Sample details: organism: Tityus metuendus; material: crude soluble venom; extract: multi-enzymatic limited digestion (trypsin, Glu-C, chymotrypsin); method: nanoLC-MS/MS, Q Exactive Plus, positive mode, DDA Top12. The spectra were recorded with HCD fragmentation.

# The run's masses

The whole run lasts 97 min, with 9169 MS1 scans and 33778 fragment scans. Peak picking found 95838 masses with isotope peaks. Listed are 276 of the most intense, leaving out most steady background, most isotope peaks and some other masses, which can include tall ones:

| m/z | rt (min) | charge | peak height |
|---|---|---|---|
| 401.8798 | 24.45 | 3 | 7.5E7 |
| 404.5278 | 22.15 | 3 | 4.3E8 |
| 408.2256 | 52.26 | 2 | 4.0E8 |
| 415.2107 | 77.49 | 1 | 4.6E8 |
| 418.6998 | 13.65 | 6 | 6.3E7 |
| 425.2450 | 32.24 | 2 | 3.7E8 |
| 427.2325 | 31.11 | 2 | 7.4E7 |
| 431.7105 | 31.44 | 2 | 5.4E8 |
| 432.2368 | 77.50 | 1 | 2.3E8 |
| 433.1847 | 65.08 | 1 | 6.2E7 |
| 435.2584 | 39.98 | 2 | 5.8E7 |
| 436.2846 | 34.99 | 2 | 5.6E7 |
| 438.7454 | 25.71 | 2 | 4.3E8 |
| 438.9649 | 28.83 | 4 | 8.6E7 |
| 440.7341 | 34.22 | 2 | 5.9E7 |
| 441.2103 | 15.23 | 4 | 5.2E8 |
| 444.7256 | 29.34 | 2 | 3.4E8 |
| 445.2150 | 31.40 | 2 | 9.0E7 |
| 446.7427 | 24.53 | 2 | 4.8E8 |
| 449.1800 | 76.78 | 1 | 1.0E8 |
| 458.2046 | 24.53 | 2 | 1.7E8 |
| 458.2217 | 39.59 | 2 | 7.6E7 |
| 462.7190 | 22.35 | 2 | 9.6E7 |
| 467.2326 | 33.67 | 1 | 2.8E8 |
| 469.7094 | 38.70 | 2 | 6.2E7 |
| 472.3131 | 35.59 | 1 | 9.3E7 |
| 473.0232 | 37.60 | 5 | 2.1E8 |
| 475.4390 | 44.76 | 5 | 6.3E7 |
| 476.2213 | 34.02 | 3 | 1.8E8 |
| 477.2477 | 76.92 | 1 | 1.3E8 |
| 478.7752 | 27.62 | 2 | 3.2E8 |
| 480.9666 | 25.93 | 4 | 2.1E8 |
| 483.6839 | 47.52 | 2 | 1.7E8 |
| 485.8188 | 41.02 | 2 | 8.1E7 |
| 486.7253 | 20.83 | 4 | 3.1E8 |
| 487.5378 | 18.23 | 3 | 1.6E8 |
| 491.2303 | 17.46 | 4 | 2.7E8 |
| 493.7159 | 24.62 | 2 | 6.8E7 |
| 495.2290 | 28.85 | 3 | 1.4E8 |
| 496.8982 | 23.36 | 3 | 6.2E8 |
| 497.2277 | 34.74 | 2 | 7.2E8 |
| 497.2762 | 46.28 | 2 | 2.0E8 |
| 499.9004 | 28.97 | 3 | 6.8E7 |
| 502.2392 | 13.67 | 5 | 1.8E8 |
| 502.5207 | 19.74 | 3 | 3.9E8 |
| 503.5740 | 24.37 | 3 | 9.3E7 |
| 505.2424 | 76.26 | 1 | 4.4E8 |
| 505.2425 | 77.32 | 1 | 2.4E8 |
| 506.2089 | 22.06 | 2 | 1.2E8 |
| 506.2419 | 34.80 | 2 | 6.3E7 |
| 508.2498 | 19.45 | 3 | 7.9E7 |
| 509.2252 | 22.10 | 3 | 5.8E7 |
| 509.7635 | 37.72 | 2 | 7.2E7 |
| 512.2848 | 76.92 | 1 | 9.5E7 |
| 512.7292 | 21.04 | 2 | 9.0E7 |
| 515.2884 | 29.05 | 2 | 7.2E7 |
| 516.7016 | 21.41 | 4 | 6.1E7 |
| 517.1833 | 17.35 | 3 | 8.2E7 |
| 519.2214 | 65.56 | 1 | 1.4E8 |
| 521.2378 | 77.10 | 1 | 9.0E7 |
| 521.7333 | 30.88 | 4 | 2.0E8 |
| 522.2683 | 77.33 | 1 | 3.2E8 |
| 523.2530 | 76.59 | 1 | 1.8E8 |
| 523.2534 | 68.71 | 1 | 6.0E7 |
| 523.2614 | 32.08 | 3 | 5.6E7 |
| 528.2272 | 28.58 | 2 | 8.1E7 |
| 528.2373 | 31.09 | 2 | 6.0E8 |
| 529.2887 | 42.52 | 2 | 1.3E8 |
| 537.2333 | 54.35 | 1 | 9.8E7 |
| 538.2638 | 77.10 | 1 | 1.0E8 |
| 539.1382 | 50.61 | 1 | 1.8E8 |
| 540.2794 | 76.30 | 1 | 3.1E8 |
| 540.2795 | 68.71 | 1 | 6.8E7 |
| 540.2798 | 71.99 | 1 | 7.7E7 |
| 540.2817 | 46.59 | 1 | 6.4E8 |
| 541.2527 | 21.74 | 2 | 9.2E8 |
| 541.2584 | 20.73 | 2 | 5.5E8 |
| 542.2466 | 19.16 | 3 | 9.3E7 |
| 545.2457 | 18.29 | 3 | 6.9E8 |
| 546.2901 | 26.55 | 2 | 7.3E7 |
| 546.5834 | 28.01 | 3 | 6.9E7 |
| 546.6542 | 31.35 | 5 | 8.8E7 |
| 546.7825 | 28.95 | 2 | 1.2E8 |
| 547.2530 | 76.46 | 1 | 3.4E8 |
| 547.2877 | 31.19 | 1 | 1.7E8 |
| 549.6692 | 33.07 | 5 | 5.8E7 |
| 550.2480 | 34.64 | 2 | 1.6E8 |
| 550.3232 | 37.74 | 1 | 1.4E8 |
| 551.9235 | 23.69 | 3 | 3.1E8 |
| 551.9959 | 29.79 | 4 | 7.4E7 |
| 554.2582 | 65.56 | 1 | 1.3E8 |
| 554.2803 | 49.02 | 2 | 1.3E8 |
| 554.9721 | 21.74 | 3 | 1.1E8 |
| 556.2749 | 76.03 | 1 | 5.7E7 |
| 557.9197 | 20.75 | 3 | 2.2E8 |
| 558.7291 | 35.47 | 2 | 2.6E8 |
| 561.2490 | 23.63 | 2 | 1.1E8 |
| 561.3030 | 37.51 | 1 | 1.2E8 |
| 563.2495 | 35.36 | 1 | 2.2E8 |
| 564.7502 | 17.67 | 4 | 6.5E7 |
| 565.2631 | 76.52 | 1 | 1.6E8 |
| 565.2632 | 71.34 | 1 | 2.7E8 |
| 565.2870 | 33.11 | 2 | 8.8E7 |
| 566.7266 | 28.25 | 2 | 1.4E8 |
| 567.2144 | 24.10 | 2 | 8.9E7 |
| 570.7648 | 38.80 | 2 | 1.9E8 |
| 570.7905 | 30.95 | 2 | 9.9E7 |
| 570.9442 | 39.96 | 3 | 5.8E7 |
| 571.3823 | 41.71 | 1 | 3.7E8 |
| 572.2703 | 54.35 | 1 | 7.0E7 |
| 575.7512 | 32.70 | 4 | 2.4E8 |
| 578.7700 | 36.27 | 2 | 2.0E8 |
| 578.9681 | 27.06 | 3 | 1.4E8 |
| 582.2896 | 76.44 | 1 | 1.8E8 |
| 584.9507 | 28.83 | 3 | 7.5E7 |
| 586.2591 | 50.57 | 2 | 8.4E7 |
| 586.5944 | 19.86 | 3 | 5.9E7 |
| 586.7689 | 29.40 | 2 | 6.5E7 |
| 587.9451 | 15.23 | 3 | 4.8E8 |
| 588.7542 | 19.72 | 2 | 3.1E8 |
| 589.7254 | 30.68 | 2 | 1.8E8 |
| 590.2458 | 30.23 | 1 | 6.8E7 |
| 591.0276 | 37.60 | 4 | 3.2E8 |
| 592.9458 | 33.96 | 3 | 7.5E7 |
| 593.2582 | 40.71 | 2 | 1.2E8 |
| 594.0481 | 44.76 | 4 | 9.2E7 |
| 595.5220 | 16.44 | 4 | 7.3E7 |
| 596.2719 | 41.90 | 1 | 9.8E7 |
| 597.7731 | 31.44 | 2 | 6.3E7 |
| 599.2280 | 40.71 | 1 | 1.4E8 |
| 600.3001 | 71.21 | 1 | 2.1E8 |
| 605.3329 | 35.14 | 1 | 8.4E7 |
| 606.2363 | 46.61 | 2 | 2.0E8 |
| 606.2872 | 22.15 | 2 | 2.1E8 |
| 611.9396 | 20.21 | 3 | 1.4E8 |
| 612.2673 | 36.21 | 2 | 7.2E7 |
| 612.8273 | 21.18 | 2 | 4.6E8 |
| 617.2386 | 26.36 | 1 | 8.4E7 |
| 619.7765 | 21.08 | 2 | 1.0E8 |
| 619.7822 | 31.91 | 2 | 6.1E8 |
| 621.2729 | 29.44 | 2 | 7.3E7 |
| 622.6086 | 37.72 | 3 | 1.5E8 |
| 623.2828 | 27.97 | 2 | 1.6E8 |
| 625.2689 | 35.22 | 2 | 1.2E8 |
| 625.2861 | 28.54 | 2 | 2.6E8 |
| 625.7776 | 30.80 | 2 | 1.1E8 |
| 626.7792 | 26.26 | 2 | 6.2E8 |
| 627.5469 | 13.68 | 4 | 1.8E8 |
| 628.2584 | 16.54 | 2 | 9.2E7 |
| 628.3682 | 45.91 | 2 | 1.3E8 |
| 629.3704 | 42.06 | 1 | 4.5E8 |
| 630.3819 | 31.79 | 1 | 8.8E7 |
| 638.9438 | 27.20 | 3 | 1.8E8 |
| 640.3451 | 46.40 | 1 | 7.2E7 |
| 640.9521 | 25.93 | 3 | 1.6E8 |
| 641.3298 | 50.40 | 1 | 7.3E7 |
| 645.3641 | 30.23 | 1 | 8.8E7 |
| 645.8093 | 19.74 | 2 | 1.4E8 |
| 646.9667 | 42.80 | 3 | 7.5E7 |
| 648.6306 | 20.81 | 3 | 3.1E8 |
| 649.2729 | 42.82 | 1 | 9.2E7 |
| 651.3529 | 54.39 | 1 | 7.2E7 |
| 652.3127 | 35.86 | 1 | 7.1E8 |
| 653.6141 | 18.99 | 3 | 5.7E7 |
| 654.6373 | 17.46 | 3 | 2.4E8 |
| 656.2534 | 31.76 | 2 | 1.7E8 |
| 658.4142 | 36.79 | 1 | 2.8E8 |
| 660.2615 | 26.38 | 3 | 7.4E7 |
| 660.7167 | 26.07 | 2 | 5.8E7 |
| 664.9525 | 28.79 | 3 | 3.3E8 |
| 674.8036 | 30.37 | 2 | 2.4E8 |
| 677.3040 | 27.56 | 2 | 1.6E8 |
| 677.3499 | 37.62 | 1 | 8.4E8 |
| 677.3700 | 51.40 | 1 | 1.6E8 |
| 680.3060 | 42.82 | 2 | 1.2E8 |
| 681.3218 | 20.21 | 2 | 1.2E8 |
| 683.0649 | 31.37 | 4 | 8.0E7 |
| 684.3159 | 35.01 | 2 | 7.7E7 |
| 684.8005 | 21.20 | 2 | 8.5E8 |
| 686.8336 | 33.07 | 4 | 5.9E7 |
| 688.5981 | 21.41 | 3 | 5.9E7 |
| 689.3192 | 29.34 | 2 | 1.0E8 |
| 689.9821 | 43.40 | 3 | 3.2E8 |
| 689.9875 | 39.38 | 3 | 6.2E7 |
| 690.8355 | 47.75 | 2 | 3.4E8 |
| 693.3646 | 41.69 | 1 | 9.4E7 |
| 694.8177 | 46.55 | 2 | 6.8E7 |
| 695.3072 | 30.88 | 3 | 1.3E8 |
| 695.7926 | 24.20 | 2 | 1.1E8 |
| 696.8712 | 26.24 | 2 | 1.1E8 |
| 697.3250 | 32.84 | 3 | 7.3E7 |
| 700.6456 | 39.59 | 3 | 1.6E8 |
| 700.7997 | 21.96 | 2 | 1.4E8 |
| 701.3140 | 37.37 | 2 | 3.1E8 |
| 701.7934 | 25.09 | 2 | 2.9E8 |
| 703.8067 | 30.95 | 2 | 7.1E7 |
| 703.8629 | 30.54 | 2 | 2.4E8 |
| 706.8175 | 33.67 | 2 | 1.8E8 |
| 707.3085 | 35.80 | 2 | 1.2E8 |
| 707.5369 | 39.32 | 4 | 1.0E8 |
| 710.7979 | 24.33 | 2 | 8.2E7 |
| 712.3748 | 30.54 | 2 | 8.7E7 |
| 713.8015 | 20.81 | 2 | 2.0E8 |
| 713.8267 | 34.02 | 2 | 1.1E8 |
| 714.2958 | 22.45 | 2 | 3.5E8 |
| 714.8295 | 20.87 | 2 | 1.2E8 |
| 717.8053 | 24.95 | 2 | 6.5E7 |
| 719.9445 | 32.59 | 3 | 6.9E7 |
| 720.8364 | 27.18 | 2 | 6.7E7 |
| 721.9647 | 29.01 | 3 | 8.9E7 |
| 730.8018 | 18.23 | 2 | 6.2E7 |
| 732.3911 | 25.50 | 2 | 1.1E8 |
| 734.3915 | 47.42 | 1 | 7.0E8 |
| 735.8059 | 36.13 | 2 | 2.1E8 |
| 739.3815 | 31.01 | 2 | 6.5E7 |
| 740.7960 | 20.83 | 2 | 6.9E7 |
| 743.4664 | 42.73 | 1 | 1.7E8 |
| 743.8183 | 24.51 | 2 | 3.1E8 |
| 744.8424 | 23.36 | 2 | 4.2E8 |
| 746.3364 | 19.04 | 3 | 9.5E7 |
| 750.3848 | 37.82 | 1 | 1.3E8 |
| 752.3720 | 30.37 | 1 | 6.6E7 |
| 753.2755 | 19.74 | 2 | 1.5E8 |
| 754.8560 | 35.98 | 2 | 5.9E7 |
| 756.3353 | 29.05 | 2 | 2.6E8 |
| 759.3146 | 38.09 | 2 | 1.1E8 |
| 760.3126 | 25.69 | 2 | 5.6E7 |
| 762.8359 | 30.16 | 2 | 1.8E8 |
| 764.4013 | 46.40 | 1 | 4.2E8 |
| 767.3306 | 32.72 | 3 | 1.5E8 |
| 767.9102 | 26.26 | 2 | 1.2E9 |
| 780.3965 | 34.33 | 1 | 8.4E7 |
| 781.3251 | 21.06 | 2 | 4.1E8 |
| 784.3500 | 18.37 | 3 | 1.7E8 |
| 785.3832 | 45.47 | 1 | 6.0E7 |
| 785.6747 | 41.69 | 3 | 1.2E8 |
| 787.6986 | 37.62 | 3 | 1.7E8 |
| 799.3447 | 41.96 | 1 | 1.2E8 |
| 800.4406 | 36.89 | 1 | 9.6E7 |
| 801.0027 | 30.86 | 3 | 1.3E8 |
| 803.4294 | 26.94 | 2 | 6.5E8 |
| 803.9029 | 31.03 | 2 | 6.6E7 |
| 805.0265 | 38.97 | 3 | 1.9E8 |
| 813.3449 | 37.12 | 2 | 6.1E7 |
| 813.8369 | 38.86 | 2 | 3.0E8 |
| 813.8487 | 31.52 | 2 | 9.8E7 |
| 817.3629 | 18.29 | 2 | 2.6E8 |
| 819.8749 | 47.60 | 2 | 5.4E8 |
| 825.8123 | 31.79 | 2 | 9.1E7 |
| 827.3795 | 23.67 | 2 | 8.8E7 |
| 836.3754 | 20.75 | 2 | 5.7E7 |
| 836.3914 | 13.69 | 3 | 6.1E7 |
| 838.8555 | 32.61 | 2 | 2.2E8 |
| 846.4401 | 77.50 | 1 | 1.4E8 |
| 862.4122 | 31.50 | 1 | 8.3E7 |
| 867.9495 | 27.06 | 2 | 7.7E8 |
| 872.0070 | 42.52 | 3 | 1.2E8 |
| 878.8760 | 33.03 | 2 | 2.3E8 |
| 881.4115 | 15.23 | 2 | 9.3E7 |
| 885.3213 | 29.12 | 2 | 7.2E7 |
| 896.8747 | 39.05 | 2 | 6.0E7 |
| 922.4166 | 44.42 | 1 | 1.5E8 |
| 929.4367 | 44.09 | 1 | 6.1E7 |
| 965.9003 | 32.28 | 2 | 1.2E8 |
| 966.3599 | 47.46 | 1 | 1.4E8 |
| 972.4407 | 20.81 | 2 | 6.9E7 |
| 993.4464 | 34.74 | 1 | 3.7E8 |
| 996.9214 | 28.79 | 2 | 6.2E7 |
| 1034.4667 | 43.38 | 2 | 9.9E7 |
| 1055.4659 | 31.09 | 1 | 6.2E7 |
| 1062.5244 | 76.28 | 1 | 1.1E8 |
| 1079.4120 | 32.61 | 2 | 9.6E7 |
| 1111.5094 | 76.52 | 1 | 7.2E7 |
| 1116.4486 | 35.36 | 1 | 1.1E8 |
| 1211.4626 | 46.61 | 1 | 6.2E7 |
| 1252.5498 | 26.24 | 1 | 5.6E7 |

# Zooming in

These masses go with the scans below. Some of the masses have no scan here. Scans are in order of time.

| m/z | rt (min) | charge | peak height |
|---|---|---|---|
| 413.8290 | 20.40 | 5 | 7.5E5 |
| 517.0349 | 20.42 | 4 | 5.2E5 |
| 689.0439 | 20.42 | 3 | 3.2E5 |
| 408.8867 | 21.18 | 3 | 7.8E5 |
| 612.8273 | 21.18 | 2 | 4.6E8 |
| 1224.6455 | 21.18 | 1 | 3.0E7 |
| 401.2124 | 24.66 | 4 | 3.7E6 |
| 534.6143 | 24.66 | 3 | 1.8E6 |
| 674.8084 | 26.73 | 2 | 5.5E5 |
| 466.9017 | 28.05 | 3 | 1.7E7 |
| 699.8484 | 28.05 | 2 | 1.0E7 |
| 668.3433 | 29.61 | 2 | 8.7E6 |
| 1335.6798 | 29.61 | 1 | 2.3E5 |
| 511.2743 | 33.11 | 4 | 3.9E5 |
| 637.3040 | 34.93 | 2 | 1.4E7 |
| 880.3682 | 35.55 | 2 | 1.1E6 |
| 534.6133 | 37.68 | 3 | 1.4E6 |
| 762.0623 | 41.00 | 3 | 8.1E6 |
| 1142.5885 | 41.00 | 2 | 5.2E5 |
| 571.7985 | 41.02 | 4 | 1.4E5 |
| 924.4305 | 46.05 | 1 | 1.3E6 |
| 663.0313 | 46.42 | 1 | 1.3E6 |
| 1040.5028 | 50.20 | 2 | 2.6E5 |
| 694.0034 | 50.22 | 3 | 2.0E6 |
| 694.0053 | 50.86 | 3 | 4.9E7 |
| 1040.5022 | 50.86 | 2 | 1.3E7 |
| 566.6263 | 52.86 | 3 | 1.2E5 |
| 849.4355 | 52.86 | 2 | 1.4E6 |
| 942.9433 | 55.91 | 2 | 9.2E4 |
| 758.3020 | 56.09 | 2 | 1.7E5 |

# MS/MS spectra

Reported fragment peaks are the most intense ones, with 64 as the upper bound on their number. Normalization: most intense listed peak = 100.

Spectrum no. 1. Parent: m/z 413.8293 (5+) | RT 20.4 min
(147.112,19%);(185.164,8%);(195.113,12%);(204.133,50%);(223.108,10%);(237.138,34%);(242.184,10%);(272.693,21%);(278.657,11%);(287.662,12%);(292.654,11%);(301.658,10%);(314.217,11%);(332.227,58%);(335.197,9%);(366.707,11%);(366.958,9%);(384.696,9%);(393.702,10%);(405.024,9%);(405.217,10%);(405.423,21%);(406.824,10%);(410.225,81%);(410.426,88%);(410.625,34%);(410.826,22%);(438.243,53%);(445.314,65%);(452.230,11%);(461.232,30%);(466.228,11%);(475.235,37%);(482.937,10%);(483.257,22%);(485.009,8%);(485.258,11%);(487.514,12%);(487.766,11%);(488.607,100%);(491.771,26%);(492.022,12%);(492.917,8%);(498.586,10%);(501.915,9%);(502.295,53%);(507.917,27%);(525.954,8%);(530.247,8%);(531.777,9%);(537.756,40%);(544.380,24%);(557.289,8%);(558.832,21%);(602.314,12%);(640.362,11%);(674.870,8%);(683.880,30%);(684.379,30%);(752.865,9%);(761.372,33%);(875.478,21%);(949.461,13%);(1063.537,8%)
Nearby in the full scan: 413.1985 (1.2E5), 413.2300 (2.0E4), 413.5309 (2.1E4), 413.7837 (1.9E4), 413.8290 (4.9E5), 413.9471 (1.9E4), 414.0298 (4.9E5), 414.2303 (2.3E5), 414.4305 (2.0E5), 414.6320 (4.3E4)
Possible peptides: {"TKKDEPSYIKDSEVLKGK": "secure, 99%"}
Annotation: 147.11: y_1, 204.13: y_2, 237.14: b_4(2+), 242.18: int(IK), 272.69: y_5(2+), 292.65: b_5-18(2+), 301.66: b_5(2+), 314.22: y_3-18, 332.23: y_3, 335.20: y_9(3+), 384.70: b_7-18(2+), 393.70: b_7(2+), 410.23: parent-18(5+), 410.43: parent-17(5+), 410.63: parent-17(5+) iso1, 410.83: parent-17(5+) iso2, 438.24: y_8(2+), 445.31: y_4, 466.23: b_8-18(2+), 475.24: b_8(2+), 488.61: y_13(3+), 502.30: y_9(2+), 507.92: b_13(3+), 531.78: b_9(2+), 544.38: y_5, 558.83: y_10(2+), 602.31: b_5, 640.36: y_11(2+), 674.87: y_12-18(2+), 683.88: y_12(2+), 684.38: y_12(2+) iso1, 752.87: b_13-17(2+), 761.37: b_13(2+), 875.48: y_8, 949.46: b_8

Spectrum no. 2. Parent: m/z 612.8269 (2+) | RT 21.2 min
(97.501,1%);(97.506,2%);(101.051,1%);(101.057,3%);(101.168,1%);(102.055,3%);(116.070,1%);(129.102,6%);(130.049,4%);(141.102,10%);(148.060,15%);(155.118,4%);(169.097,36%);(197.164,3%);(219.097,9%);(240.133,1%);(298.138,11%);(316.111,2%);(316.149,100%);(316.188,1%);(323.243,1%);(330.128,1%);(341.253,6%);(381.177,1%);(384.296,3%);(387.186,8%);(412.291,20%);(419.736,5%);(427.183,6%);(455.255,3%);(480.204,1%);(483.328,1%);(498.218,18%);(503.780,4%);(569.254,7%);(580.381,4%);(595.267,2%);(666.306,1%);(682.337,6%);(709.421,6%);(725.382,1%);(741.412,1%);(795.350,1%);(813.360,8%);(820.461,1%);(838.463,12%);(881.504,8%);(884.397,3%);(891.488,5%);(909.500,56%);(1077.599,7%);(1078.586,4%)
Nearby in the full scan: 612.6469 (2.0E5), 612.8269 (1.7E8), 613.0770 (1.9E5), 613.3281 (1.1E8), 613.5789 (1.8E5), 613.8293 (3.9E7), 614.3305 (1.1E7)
Possible peptides: {"KVLAPAEEAPAE": "secure, 99%"}
Annotation: 102.06: E immonium, 130.05: y_1-18, 141.10: int(AP-28), 148.06: y_1, 169.10: int(AP), 219.10: y_2, 240.13: int(APA), 298.14: y_3-18, 316.15: y_3, 323.24: b_3-18, 330.13: int(AEE), 341.25: b_3, 384.30: a_4, 387.19: y_4, 412.29: b_4, 419.74: b_8(2+), 427.18: int(PAEE), 455.26: b_9(2+), 498.22: y_5-18, 503.78: b_10(2+), 580.38: b_6, 595.27: int(PAEEAP), 709.42: b_7, 795.35: y_8-18, 813.36: y_8, 820.46: b_8-18, 838.46: b_8, 881.50: a_9, 884.40: y_9, 891.49: b_9-18, 909.50: b_9, 1077.60: b_11

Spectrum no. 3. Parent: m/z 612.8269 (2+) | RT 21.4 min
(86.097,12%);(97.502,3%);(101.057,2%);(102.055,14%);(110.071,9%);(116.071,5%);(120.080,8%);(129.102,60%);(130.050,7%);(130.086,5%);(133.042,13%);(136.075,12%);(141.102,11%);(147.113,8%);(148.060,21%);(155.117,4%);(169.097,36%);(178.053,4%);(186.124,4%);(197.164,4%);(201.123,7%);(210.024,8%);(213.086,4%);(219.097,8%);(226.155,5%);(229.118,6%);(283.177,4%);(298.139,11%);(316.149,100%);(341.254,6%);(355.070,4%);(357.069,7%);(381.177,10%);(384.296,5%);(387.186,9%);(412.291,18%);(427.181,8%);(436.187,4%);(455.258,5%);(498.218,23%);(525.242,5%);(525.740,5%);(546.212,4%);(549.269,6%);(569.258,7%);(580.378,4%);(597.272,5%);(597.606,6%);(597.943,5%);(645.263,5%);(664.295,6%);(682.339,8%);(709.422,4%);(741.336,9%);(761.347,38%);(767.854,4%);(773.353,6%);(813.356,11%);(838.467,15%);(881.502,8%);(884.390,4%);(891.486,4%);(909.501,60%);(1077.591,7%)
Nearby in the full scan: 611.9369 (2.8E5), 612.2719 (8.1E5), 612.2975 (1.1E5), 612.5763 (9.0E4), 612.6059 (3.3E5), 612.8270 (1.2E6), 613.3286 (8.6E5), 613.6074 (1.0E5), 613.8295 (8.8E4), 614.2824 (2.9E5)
The same precursor as scan 2 and at about the same time. The peaks in common include scan 2's b_9(2+), b_11, y_1, y_2, y_3, y_4, y_8 and y_9.
Possible peptides: {"KVLAPAEEAPAE": "secure, 99%"}
Annotation: 86.10: L/I immonium, 102.06: E immonium, 130.05: y_1-18, 141.10: int(AP-28), 148.06: y_1, 169.10: int(AP), 219.10: y_2, 298.14: y_3-18, 316.15: y_3, 341.25: b_3, 384.30: a_4, 387.19: y_4, 412.29: b_4, 427.18: int(PAEE), 455.26: b_9(2+), 498.22: y_5-18, 580.38: b_6, 709.42: b_7, 813.36: y_8, 838.47: b_8, 881.50: a_9, 884.39: y_9, 891.49: b_9-18, 909.50: b_9, 1077.59: b_11

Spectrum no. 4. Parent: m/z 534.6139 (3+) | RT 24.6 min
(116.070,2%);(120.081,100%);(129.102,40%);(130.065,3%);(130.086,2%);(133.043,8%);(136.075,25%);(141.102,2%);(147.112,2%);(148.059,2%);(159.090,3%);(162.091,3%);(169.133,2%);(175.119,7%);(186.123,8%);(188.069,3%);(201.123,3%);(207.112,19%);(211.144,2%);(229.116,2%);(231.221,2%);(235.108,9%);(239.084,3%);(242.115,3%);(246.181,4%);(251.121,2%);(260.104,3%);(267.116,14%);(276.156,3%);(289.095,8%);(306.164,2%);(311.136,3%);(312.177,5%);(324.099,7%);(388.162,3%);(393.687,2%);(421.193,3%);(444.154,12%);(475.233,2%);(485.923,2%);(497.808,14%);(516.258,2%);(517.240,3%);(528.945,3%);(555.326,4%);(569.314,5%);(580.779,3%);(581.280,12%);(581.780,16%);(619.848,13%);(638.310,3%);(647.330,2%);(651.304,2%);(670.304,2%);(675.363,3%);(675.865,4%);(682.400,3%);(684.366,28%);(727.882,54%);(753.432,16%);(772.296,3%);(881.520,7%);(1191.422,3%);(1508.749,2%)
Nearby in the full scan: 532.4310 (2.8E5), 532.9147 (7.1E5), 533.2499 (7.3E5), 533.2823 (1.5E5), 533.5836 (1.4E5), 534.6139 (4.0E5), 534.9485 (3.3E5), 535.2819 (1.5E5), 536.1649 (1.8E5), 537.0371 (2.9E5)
Possible peptides: {"FSEEDLKAIKEHR": "secure, 99%"}
Annotation: 120.08: F immonium, 175.12: y_1, 201.12: int(DL-28), 207.11: a_2, 229.12: int(DL), 235.11: b_2, 276.16: y_4-18(2+), 312.18: y_2, 497.81: y_8(2+), 528.95: parent-17(3+), 555.33: y_9(2+), 569.31: y_4, 619.85: y_10(2+), 675.36: y_11-18(2+), 675.87: y_11-18(2+) iso1, 682.40: y_5, 684.37: y_11(2+), 727.88: y_12(2+), 753.43: y_6, 881.52: y_7

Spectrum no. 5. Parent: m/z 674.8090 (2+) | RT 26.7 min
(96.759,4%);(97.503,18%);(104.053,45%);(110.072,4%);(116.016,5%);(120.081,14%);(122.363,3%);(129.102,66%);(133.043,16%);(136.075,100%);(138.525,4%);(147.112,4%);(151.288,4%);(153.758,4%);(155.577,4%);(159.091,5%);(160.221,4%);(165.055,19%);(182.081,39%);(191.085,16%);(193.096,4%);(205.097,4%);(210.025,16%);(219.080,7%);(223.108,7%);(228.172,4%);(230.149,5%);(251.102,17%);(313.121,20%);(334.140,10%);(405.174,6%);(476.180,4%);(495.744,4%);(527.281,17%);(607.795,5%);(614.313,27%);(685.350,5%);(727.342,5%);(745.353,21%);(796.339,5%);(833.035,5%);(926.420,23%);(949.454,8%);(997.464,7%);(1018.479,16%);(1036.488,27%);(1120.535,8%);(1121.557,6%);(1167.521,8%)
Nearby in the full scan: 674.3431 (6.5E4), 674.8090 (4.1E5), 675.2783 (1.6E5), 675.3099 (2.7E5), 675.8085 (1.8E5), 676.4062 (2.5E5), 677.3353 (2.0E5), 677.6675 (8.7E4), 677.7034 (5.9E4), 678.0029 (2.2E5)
Possible peptides: {"SAGLPTGTTSYMY": "probable, 90%"}
Annotation: 104.05: M immonium, 136.08: Y immonium, 182.08: y_1, 223.11: int(SY-28), 251.10: int(SY), 313.12: y_2, 476.18: y_3, 527.28: b_6, 685.35: b_8, 1018.48: b_11-18, 1036.49: b_11, 1167.52: b_12

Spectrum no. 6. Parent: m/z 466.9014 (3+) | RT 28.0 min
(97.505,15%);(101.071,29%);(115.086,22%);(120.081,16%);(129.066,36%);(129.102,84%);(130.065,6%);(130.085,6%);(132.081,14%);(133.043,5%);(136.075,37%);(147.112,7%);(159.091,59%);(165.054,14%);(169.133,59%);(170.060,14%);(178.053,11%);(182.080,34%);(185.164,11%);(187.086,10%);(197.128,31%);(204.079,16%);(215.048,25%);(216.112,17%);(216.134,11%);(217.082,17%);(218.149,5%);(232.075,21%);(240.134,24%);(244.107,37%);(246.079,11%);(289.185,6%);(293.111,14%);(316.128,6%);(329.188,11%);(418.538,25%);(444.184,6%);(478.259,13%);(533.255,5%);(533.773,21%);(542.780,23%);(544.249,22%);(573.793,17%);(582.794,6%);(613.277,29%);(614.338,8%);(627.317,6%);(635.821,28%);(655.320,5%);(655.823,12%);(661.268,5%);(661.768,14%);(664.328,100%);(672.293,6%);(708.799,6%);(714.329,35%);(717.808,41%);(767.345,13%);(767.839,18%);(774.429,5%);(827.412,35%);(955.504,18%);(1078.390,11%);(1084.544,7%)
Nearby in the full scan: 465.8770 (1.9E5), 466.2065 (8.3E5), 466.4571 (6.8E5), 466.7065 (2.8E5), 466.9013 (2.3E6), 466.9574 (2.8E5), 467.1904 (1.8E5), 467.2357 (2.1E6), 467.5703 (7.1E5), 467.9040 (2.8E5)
Possible peptides: {"AGWEKLTSKSEY": "secure, 99%"}
Annotation: 101.07: a_2, 129.07: b_2, 136.08: Y immonium, 159.09: W immonium, 182.08: y_1, 216.11: int(GW-28), 216.13: int(SK), 217.08: int(SE), 244.11: int(GW), 293.11: y_2-18, 316.13: int(WE), 444.18: b_4, 478.26: y_8(2+), 533.77: y_9-18(2+), 542.78: y_9(2+), 613.28: y_5, 627.32: y_10-17(2+), 635.82: y_10(2+), 655.32: y_11-18(2+), 655.82: y_11-17(2+), 664.33: y_11(2+), 714.33: y_6, 827.41: y_7, 955.50: y_8, 1084.54: y_9

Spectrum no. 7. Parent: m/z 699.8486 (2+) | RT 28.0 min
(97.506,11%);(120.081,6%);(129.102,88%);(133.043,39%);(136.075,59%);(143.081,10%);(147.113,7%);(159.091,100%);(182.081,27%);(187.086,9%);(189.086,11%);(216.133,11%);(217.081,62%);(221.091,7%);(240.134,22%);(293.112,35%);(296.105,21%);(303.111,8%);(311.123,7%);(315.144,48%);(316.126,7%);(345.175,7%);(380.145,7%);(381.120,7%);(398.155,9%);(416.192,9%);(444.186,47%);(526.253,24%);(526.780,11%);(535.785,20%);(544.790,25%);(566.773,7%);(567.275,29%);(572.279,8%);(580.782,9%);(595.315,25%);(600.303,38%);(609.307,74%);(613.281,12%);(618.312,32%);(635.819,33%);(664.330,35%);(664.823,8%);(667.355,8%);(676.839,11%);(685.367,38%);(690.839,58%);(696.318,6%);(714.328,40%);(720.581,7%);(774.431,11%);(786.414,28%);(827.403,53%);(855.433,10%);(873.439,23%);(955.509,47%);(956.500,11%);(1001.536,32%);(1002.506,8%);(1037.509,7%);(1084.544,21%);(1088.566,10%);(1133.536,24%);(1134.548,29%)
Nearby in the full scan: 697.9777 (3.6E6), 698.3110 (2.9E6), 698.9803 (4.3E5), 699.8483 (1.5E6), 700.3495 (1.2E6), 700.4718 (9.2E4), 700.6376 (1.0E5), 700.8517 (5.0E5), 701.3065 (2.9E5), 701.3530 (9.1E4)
Same neutral mass as scan 6, in a different charge state and at about the same time. Recurring here: scan 6's y_1, y_5, y_6, y_7, y_8, y_9, y_10(2+) and y_11(2+).
Possible peptides: {"AGWEKLTSKSEY": "secure, 99%"}
Annotation: 136.08: Y immonium, 159.09: W immonium, 182.08: y_1, 189.09: int(TS), 216.13: int(SK), 217.08: int(SE), 293.11: y_2-18, 311.12: y_2, 315.14: b_3, 316.13: int(WE), 345.18: int(KSE), 380.15: y_3-18, 398.16: y_3, 416.19: a_4, 444.19: b_4, 526.25: y_4, 535.79: b_10-18(2+), 544.79: b_10(2+), 572.28: b_5, 600.30: b_11-18(2+), 609.31: b_11(2+), 613.28: y_5, 635.82: y_10(2+), 664.33: y_11(2+), 667.36: b_6-18, 685.37: b_6, 690.84: parent-18(2+), 696.32: y_6-18, 714.33: y_6, 786.41: b_7, 827.40: y_7, 855.43: b_8-18, 873.44: b_8, 955.51: y_8, 1001.54: b_9, 1084.54: y_9, 1088.57: b_10

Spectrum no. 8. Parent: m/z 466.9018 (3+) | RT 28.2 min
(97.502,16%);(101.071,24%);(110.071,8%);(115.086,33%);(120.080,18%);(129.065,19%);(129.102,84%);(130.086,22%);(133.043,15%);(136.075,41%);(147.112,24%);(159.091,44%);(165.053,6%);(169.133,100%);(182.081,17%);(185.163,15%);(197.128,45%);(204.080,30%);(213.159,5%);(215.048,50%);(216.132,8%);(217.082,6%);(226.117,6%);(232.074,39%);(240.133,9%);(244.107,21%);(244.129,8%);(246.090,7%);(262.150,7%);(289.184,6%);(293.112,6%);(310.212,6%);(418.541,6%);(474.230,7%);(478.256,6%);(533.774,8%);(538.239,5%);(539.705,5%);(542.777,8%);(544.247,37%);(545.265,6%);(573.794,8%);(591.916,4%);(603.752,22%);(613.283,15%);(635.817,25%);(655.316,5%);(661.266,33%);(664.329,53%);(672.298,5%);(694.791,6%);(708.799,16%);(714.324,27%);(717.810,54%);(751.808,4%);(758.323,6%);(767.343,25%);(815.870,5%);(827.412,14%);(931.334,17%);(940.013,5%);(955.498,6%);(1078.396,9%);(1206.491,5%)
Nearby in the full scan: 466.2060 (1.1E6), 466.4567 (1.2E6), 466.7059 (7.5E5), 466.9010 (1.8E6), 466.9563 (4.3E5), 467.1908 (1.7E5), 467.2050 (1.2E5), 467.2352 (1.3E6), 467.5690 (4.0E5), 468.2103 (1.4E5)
The same neutral mass as scan 7, at another charge and at about the same time. Recurring here: scan 7's y_1, y_5, y_6, y_7, y_8, y_10(2+) and y_11(2+).
Possible peptides: {"AGWEKLTSKSEY": "secure, 99%"}
Annotation: 101.07: a_2, 129.07: b_2, 136.08: Y immonium, 159.09: W immonium, 182.08: y_1, 293.11: y_2-18, 478.26: y_8(2+), 533.77: y_9-18(2+), 542.78: y_9(2+), 613.28: y_5, 635.82: y_10(2+), 655.32: y_11-18(2+), 664.33: y_11(2+), 714.32: y_6, 827.41: y_7, 955.50: y_8

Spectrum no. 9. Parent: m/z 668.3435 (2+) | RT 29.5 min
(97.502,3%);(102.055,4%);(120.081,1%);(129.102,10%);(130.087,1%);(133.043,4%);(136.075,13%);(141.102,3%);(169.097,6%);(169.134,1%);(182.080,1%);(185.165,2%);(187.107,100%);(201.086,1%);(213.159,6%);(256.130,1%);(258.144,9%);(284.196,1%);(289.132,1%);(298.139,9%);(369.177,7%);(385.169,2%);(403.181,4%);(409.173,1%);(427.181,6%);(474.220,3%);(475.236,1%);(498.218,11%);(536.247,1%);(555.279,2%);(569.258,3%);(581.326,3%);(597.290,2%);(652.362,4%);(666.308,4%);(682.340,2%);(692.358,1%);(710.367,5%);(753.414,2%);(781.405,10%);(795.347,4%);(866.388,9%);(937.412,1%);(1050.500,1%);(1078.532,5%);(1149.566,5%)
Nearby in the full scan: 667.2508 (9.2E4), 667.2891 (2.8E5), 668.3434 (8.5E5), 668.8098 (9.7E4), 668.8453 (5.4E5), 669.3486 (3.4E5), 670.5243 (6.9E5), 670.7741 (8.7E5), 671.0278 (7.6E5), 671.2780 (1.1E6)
Possible peptides: {"VLAPAEEAPAEAPA": "secure, 99%"}
Annotation: 102.06: E immonium, 169.10: y_2-18, 185.17: a_2, 187.11: y_2, 201.09: int(AE), 213.16: b_2, 258.14: y_3, 284.20: b_3, 298.14: int(PAE), 369.18: y_4-18, 427.18: int(PAEE), 498.22: int(PAEEA), 555.28: y_6, 581.33: b_6, 692.36: b_7-18, 710.37: b_7, 753.41: a_8, 781.41: b_8, 866.39: y_9-18, 937.41: y_10-18, 1078.53: b_11, 1149.57: b_12

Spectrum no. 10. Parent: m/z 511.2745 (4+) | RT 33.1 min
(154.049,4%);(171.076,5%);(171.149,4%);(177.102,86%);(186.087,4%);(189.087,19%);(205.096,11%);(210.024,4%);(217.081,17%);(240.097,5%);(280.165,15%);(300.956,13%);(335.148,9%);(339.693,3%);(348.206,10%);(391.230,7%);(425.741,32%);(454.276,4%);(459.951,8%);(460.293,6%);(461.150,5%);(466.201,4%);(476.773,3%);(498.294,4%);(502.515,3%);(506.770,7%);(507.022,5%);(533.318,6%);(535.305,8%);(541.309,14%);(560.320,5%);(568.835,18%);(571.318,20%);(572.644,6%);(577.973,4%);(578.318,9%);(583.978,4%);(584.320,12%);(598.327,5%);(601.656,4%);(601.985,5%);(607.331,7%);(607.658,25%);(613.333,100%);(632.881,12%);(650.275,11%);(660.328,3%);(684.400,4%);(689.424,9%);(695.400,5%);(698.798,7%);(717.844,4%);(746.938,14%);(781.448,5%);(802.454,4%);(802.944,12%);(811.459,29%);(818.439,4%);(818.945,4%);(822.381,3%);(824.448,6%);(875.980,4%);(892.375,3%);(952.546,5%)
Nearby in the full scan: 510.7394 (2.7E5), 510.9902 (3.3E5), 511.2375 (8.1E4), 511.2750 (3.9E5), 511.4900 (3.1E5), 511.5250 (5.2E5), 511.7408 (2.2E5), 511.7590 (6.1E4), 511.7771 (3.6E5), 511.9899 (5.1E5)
Possible peptides: {"GFSEEDLKAIKEHRAKNA-[Amidated]": "secure, 99%"}
Annotation: 177.10: a_2, 186.09: y_2-17, 189.09: int(SE-28), 205.10: b_2, 217.08: int(SE), 339.69: y_6-17(2+), 348.21: y_6(2+), 459.95: y_12(3+), 461.15: int(SEED), 476.77: y_8(2+), 498.29: y_13(3+), 506.77: parent-18(4+), 507.02: parent-17(4+), 533.32: y_9(2+), 541.31: y_14(3+), 560.32: y_10-17(2+), 568.84: y_10(2+), 584.32: y_15(3+), 613.33: y_16(3+), 632.88: y_11(2+), 689.42: y_12(2+), 695.40: y_6, 746.94: y_13(2+), 802.45: y_14-18(2+), 802.94: y_14-17(2+), 811.46: y_14(2+), 824.45: y_7, 875.98: y_15(2+), 952.55: y_8

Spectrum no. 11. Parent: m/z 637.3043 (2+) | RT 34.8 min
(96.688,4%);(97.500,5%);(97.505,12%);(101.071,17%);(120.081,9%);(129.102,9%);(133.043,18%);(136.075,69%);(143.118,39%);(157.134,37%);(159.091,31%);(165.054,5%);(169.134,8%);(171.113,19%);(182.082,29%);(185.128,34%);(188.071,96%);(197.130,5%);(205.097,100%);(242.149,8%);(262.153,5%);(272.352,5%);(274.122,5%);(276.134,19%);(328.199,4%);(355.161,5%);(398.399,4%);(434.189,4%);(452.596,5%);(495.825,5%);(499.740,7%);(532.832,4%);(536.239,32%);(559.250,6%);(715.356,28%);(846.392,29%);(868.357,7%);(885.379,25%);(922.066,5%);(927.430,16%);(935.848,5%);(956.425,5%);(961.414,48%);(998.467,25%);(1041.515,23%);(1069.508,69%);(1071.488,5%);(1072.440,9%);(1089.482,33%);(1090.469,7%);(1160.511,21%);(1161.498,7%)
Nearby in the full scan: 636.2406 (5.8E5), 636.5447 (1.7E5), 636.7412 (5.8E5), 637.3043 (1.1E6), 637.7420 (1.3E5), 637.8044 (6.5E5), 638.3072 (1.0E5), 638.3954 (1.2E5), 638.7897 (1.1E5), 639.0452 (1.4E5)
Possible peptides: {"LAQDMRPDAAW": "secure, 99%"}
Annotation: 101.07: Q immonium, 157.13: a_2, 159.09: W immonium, 185.13: b_2, 205.10: y_1, 276.13: y_2, 355.16: int(PDAA), 499.74: b_9(2+), 536.24: y_9-18(2+), 559.25: b_5, 715.36: b_6, 846.39: y_7, 927.43: b_8, 961.41: y_8, 998.47: b_9, 1041.52: a_10, 1069.51: b_10, 1072.44: y_9-17, 1089.48: y_9, 1160.51: y_10

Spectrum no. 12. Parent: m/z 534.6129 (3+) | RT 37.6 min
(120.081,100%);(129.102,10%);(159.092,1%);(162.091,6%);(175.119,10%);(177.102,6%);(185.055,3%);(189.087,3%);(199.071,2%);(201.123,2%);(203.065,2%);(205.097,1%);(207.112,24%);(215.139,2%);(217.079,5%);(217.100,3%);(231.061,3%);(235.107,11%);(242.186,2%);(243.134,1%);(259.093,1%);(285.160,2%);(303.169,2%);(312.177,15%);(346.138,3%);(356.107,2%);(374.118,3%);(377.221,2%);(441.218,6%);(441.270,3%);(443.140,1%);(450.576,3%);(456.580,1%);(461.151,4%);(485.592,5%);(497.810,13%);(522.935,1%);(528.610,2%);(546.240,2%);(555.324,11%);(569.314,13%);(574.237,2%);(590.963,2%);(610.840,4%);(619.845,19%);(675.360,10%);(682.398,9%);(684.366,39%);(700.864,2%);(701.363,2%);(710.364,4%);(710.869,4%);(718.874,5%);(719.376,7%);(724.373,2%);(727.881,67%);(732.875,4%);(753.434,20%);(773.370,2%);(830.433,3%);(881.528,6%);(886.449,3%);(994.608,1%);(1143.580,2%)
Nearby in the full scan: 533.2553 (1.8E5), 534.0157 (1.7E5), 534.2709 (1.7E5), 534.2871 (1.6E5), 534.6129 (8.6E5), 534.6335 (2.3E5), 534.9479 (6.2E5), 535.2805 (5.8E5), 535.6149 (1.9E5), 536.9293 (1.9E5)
The same precursor as scan 4, but 13 min later. The peaks in common include that scan's y_5, y_6, y_7, y_8(2+), y_9(2+), y_10(2+), y_11(2+) and y_12(2+).
Possible peptides: {"FSEEDLKAIKEHR": "secure, 99%"}
Annotation: 120.08: F immonium, 175.12: y_1, 207.11: a_2, 235.11: b_2, 242.19: int(LK), 259.09: int(EE), 285.16: y_4(2+), 312.18: y_2, 346.14: b_3-18, 356.11: int(EED-18), 374.12: int(EED), 377.22: y_6(2+), 441.22: y_3, 441.27: y_7(2+), 456.58: y_11(3+), 461.15: int(SEED), 485.59: y_12(3+), 497.81: y_8(2+), 528.61: parent-18(3+), 555.32: y_9(2+), 569.31: y_4, 610.84: y_10-18(2+), 619.85: y_10(2+), 675.36: y_11-18(2+), 682.40: y_5, 684.37: y_11(2+), 718.87: y_12-18(2+), 719.38: y_12-18(2+) iso1, 727.88: y_12(2+), 753.43: y_6, 881.53: y_7, 994.61: y_8

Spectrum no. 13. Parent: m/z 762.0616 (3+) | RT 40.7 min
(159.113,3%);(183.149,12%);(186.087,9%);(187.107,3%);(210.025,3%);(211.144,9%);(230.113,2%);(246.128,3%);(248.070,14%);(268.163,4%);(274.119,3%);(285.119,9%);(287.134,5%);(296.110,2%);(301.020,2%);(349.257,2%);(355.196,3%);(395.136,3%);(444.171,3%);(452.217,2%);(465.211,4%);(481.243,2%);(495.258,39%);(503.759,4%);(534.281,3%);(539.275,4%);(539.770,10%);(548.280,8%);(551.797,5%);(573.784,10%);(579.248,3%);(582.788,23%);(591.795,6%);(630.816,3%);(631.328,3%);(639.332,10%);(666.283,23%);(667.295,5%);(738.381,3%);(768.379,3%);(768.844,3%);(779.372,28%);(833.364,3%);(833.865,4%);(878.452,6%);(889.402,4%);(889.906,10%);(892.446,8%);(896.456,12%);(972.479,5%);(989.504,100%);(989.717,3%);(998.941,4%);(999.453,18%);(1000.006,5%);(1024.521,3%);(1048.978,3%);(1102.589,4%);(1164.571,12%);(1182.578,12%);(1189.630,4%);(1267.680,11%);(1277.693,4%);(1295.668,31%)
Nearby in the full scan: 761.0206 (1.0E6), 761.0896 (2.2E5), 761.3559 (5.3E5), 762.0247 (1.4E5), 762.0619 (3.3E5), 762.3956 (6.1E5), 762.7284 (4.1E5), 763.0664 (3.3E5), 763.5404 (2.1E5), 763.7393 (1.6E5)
Possible peptides: {"ANTPDRLQQASLPLLSNTNCK": "secure, 99%"}
Annotation: 183.15: int(LP-28), 186.09: b_2, 211.14: int(LP), 287.13: b_3, 465.21: y_4, 495.26: y_9(2+), 503.76: b_9-18(2+), 539.28: b_10-18(2+), 539.77: b_10-17(2+), 548.28: b_10(2+), 551.80: y_10(2+), 579.25: y_5, 582.79: b_11-18(2+), 591.80: b_11(2+), 639.33: b_12-18(2+), 666.28: y_6, 738.38: y_20(3+), 779.37: y_7, 878.45: b_8-18, 892.45: y_8, 896.46: b_8, 972.48: y_9-17, 989.50: y_9, 1024.52: b_9, 1102.59: y_10, 1164.57: b_11-18, 1182.58: b_11, 1189.63: y_11, 1267.68: a_12, 1295.67: b_12

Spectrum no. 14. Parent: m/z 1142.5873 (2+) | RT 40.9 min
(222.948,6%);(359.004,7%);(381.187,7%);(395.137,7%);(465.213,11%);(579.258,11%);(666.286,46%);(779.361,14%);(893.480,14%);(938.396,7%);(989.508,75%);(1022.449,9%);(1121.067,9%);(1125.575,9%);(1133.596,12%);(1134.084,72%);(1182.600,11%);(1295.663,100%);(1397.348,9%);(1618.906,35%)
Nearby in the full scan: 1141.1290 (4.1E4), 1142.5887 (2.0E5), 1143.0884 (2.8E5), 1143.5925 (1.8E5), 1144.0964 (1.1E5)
Same neutral mass as scan 13, in a different charge state and at about the same time. The peaks in common include that scan's b_11, b_12, y_4, y_5, y_6, y_7 and y_9.
Possible peptides: {"ANTPDRLQQASLPLLSNTNCK": "probable, 90%"}
Annotation: 465.21: y_4, 579.26: y_5, 666.29: y_6, 779.36: y_7, 893.48: y_16(2+), 989.51: y_9, 1133.60: parent-18(2+), 1134.08: parent-17(2+), 1182.60: b_11, 1295.66: b_12, 1618.91: b_15

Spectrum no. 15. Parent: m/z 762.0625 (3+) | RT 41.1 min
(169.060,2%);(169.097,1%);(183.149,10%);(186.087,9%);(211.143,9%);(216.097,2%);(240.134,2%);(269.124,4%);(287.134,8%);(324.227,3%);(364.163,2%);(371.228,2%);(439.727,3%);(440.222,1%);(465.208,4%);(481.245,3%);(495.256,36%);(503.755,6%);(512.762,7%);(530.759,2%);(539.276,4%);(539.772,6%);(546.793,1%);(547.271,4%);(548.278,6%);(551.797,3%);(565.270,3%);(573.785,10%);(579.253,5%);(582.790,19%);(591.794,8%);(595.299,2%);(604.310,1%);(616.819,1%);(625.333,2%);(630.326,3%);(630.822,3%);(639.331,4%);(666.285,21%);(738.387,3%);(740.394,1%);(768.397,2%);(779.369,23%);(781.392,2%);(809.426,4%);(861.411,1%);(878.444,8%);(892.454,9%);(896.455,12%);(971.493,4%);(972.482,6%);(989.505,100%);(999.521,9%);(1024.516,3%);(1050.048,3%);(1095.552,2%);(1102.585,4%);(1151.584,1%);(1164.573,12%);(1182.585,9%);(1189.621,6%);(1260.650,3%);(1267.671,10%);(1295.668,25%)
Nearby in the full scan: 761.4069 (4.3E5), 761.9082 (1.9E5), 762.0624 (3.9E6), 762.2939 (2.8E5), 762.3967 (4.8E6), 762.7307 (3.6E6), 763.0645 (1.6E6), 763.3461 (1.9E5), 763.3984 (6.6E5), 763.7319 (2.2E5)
The same precursor as scan 13 and at about the same time. The peaks in common include that scan's y_6, y_7, y_8, y_9, y_9(2+), y_10, y_10(2+) and y_11.
Possible peptides: {"ANTPDRLQQASLPLLSNTNCK": "secure, 99%"}
Annotation: 169.06: b_2-17, 183.15: int(LP-28), 186.09: b_2, 211.14: int(LP), 216.10: int(NT), 269.12: b_3-18, 287.13: b_3, 324.23: int(LPL), 364.16: y_3, 439.73: b_8-18(2+), 440.22: b_8-17(2+), 465.21: y_4, 495.26: y_9(2+), 503.76: b_9-18(2+), 512.76: b_9(2+), 539.28: b_10-18(2+), 548.28: b_10(2+), 551.80: y_10(2+), 579.25: y_5, 582.79: b_11-18(2+), 591.79: b_11(2+), 639.33: b_12-18(2+), 666.29: y_6, 738.39: int(PDRLQQ), 768.40: b_7, 779.37: y_7, 878.44: b_8-18, 892.45: y_8, 896.46: b_8, 971.49: y_9-18, 972.48: y_9-17, 989.51: y_9, 999.52: y_18(2+), 1024.52: b_9, 1050.05: y_19(2+), 1095.55: b_10, 1102.59: y_10, 1164.57: b_11-18, 1182.59: b_11, 1189.62: y_11, 1260.65: y_12, 1267.67: a_12, 1295.67: b_12

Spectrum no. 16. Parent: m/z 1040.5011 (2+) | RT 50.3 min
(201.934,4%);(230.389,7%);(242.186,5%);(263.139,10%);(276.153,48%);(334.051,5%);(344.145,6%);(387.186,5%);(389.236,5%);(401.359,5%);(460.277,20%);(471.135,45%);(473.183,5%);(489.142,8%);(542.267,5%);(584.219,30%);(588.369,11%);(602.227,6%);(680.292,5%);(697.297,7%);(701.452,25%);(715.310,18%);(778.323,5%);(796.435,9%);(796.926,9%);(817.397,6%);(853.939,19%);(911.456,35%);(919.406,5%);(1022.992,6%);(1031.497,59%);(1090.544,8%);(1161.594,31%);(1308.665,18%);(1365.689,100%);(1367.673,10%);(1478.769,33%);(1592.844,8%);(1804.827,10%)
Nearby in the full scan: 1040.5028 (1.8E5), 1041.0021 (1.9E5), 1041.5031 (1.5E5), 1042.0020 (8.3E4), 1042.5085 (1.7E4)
Possible peptides: {"EEDDLLGFSEEDLKAIKE": "secure, 99%"}
Annotation: 242.19: int(LK), 276.15: y_2, 344.15: int(DDL), 389.24: y_3, 460.28: y_4, 471.14: b_4-18, 473.18: int(EDDL), 489.14: b_4, 584.22: b_5-18, 588.37: y_5, 602.23: b_5, 697.30: b_6-18, 701.45: y_6, 715.31: b_6, 796.44: y_14(2+), 853.94: y_15(2+), 911.46: y_16(2+), 919.41: b_8, 1031.50: parent-18(2+), 1161.59: y_10, 1308.67: y_11, 1365.69: y_12, 1478.77: y_13, 1804.83: b_16

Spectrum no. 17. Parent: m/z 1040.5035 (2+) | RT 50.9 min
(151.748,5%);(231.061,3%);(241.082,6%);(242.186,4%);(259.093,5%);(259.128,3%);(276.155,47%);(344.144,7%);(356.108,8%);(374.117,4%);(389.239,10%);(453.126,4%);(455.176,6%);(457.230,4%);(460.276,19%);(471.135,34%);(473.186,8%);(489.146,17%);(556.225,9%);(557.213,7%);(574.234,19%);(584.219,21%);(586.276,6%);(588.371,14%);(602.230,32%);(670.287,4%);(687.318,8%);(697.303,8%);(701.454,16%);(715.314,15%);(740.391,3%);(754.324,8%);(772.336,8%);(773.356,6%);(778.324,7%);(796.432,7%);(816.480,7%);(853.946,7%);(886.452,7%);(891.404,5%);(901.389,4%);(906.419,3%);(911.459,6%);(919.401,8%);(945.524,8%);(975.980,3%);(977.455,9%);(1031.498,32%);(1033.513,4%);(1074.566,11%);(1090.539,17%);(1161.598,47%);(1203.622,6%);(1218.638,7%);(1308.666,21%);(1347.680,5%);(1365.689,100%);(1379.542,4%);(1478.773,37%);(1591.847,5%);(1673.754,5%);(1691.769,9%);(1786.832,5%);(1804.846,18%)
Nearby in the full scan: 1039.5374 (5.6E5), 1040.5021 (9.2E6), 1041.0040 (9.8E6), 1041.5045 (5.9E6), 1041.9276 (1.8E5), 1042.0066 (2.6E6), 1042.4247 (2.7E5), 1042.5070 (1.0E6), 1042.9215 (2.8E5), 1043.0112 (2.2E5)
Same precursor as scan 16. The peaks in common include that scan's y_6, y_10, y_11, y_12, y_13, y_14(2+), y_15(2+) and y_16(2+).
Possible peptides: {"EEDDLLGFSEEDLKAIKE": "secure, 99%"}
Annotation: 231.06: int(DD), 241.08: b_2-18, 242.19: int(LK), 259.09: b_2, 259.13: y_2-17, 276.16: y_2, 344.14: int(DDL), 356.11: b_3-18, 374.12: b_3, 389.24: y_3, 457.23: int(DDLL), 460.28: y_4, 471.14: b_4-18, 473.19: int(EDDL), 489.15: b_4, 574.23: a_5, 584.22: b_5-18, 588.37: y_5, 602.23: b_5, 687.32: a_6, 697.30: b_6-18, 701.45: y_6, 715.31: b_6, 754.32: b_7-18, 772.34: b_7, 796.43: y_14(2+), 816.48: y_7, 853.95: y_15(2+), 891.40: a_8, 901.39: b_8-18, 911.46: y_16(2+), 919.40: b_8, 945.52: y_8, 975.98: y_17(2+), 1031.50: parent-18(2+), 1074.57: y_9, 1161.60: y_10, 1308.67: y_11, 1347.68: y_12-18, 1365.69: y_12, 1379.54: b_12, 1478.77: y_13, 1591.85: y_14, 1673.75: b_15-18, 1691.77: b_15, 1786.83: b_16-18, 1804.85: b_16

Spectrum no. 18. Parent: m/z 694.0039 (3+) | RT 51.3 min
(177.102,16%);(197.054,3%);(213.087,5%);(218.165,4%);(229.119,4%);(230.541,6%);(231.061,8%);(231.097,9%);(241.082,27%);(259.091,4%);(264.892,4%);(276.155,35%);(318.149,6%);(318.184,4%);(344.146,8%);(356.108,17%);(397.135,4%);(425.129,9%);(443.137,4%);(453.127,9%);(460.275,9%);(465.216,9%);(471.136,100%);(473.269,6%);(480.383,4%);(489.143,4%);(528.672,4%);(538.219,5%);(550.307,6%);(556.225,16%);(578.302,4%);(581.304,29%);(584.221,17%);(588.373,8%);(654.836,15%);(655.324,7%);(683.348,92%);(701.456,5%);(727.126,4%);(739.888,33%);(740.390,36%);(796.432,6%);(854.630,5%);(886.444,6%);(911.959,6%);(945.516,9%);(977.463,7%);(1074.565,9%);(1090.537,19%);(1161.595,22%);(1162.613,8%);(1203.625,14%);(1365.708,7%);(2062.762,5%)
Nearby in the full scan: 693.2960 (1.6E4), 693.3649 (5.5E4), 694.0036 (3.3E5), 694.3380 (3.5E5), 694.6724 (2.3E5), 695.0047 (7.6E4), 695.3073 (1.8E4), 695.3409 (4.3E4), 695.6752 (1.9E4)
Same neutral mass as scan 16, at another charge. Recurring here: scan 16's b_4, y_2, y_4, y_5, y_6, y_10 and y_14(2+).
Possible peptides: {"EEDDLLGFSEEDLKAIKE": "secure, 99%"}
Annotation: 229.12: int(DL), 231.06: int(DD), 231.10: a_2, 241.08: b_2-18, 259.09: b_2, 276.16: y_2, 344.15: int(DDL), 356.11: b_3-18, 460.28: y_4, 471.14: b_4-18, 473.27: y_8(2+), 489.14: b_4, 581.30: y_10(2+), 584.22: b_5-18, 588.37: y_5, 654.84: y_11(2+), 683.35: y_12(2+), 701.46: y_6, 739.89: y_13(2+), 740.39: y_13(2+) iso1, 796.43: y_14(2+), 945.52: y_8, 1074.57: y_9, 1161.60: y_10

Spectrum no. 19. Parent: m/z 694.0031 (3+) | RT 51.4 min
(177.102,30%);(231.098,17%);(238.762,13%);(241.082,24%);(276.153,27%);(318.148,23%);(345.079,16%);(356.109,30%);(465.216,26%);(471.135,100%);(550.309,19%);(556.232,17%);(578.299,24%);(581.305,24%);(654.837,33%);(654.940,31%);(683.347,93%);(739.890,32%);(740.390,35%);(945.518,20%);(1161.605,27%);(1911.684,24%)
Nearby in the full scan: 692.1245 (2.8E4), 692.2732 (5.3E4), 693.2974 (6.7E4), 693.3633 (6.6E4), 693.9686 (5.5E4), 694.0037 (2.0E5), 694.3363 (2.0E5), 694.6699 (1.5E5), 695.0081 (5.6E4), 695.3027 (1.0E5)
Same precursor as scan 18 and at about the same time. Recurring here: scan 18's y_2, y_8, y_10, y_10(2+), y_11(2+), y_12(2+) and y_13(2+).
Possible peptides: {"EEDDLLGFSEEDLKAIKE": "probable, 90%"}
Annotation: 231.10: a_2, 241.08: b_2-18, 276.15: y_2, 356.11: b_3-18, 471.14: b_4-18, 581.31: y_10(2+), 654.84: y_11(2+), 683.35: y_12(2+), 739.89: y_13(2+), 740.39: y_13(2+) iso1, 945.52: y_8, 1161.61: y_10

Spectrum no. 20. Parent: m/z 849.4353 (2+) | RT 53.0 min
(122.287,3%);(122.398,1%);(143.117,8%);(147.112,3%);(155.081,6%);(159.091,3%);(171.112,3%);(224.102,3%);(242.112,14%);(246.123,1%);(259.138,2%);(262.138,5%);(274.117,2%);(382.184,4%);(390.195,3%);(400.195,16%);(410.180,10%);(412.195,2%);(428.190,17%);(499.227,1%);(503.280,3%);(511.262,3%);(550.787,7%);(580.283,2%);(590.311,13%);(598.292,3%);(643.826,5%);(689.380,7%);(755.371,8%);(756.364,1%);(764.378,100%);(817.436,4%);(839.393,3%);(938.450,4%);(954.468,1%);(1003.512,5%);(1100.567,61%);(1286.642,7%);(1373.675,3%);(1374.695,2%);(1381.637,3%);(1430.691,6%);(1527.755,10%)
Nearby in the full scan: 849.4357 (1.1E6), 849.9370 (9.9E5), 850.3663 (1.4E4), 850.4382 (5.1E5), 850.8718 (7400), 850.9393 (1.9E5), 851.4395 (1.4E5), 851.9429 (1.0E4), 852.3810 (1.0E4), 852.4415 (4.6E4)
Possible peptides: {"AVPGSWPWQVSLQDK": "secure, 99%"}
Annotation: 143.12: a_2, 147.11: y_1, 155.08: int(PG), 159.09: W immonium, 171.11: b_2, 224.10: int(PGS-18), 242.11: int(PGS), 246.12: int(SW-28), 262.14: y_2, 274.12: int(SW), 390.20: y_3, 412.20: int(PWQ), 428.19: int(PGSW), 503.28: y_4, 511.26: int(PWQV), 550.79: y_9(2+), 580.28: b_6-18, 590.31: y_5, 598.29: b_6, 643.83: y_10(2+), 689.38: y_6, 755.37: y_13-18(2+), 764.38: y_13(2+), 817.44: y_7, 1003.51: y_8, 1100.57: y_9, 1286.64: y_10, 1373.68: y_11, 1430.69: y_12, 1527.76: y_13

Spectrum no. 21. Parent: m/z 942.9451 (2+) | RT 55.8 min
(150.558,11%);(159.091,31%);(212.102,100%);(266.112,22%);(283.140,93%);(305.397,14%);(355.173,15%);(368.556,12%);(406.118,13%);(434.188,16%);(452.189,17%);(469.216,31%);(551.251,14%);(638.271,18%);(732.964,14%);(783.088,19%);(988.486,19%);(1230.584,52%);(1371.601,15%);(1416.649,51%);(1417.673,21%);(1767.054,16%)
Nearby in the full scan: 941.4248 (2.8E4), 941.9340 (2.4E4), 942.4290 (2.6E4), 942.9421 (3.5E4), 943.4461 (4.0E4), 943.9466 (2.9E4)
Possible peptides: {"NPAWWGGQPIWHTATY": "probable, 90%"}
Annotation: 159.09: W immonium, 212.10: b_2, 266.11: b_3-17, 283.14: b_3, 355.17: int(PAW), 452.19: b_4-17, 469.22: b_4, 638.27: b_5-17, 988.49: y_8, 1230.58: y_11, 1416.65: y_12

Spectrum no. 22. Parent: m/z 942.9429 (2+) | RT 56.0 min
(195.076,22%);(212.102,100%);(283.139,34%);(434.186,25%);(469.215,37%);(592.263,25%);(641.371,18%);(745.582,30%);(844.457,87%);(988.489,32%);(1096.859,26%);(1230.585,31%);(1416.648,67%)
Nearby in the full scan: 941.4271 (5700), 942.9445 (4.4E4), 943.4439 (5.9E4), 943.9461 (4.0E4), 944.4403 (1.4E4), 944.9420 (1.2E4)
The same precursor as scan 21 and at about the same time. Shared peaks include scan 21's b_2, b_3, b_4, y_8, y_11 and y_12.
Possible peptides: {"NPAWWGGQPIWHTATY": "probable, 90%"}
Annotation: 195.08: b_2-17, 212.10: b_2, 283.14: b_3, 469.22: b_4, 592.26: y_5, 988.49: y_8, 1230.59: y_11, 1416.65: y_12

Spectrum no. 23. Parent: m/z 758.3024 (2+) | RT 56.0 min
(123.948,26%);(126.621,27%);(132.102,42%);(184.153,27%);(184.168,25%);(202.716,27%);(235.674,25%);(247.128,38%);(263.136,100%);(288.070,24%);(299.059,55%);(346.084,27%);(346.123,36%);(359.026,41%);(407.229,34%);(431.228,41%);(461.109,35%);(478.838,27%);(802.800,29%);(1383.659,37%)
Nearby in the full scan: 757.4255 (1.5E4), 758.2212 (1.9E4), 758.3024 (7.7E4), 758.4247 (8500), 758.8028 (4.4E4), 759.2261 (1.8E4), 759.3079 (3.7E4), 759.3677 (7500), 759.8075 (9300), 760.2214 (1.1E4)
Possible peptides: unassigned

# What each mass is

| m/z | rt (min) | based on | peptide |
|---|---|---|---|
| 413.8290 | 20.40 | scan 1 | TKKDEPSYIKDSEVLKGK |
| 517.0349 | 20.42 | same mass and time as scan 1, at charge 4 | TKKDEPSYIKDSEVLKGK |
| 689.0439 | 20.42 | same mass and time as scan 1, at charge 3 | TKKDEPSYIKDSEVLKGK |
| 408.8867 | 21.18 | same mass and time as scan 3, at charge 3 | KVLAPAEEAPAE |
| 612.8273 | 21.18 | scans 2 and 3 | KVLAPAEEAPAE |
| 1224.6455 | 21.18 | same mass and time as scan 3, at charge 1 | KVLAPAEEAPAE |
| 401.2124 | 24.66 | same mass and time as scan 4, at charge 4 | FSEEDLKAIKEHR |
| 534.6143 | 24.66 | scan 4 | FSEEDLKAIKEHR |
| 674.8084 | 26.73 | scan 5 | SAGLPTGTTSYMY |
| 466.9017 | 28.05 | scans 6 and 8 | AGWEKLTSKSEY |
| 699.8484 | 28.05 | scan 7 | AGWEKLTSKSEY |
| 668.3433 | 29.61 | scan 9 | VLAPAEEAPAEAPA |
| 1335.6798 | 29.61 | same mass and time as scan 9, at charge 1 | VLAPAEEAPAEAPA |
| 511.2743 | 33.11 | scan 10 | GFSEEDLKAIKEHRAKNA-[Amidated] |
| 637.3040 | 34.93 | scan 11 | LAQDMRPDAAW |
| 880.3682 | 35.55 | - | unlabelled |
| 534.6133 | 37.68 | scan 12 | FSEEDLKAIKEHR |
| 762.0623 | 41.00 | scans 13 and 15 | ANTPDRLQQASLPLLSNTNCK |
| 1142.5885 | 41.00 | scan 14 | ANTPDRLQQASLPLLSNTNCK |
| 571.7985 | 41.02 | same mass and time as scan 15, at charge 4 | ANTPDRLQQASLPLLSNTNCK |
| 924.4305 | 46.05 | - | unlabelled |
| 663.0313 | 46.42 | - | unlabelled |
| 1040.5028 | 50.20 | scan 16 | EEDDLLGFSEEDLKAIKE |
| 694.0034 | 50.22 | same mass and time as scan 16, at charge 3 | EEDDLLGFSEEDLKAIKE |
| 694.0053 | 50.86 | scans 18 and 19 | EEDDLLGFSEEDLKAIKE |
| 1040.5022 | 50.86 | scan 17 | EEDDLLGFSEEDLKAIKE |
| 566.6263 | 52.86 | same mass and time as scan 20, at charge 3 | AVPGSWPWQVSLQDK |
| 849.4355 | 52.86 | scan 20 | AVPGSWPWQVSLQDK |
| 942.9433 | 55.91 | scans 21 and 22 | NPAWWGGQPIWHTATY |
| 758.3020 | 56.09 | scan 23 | unlabelled |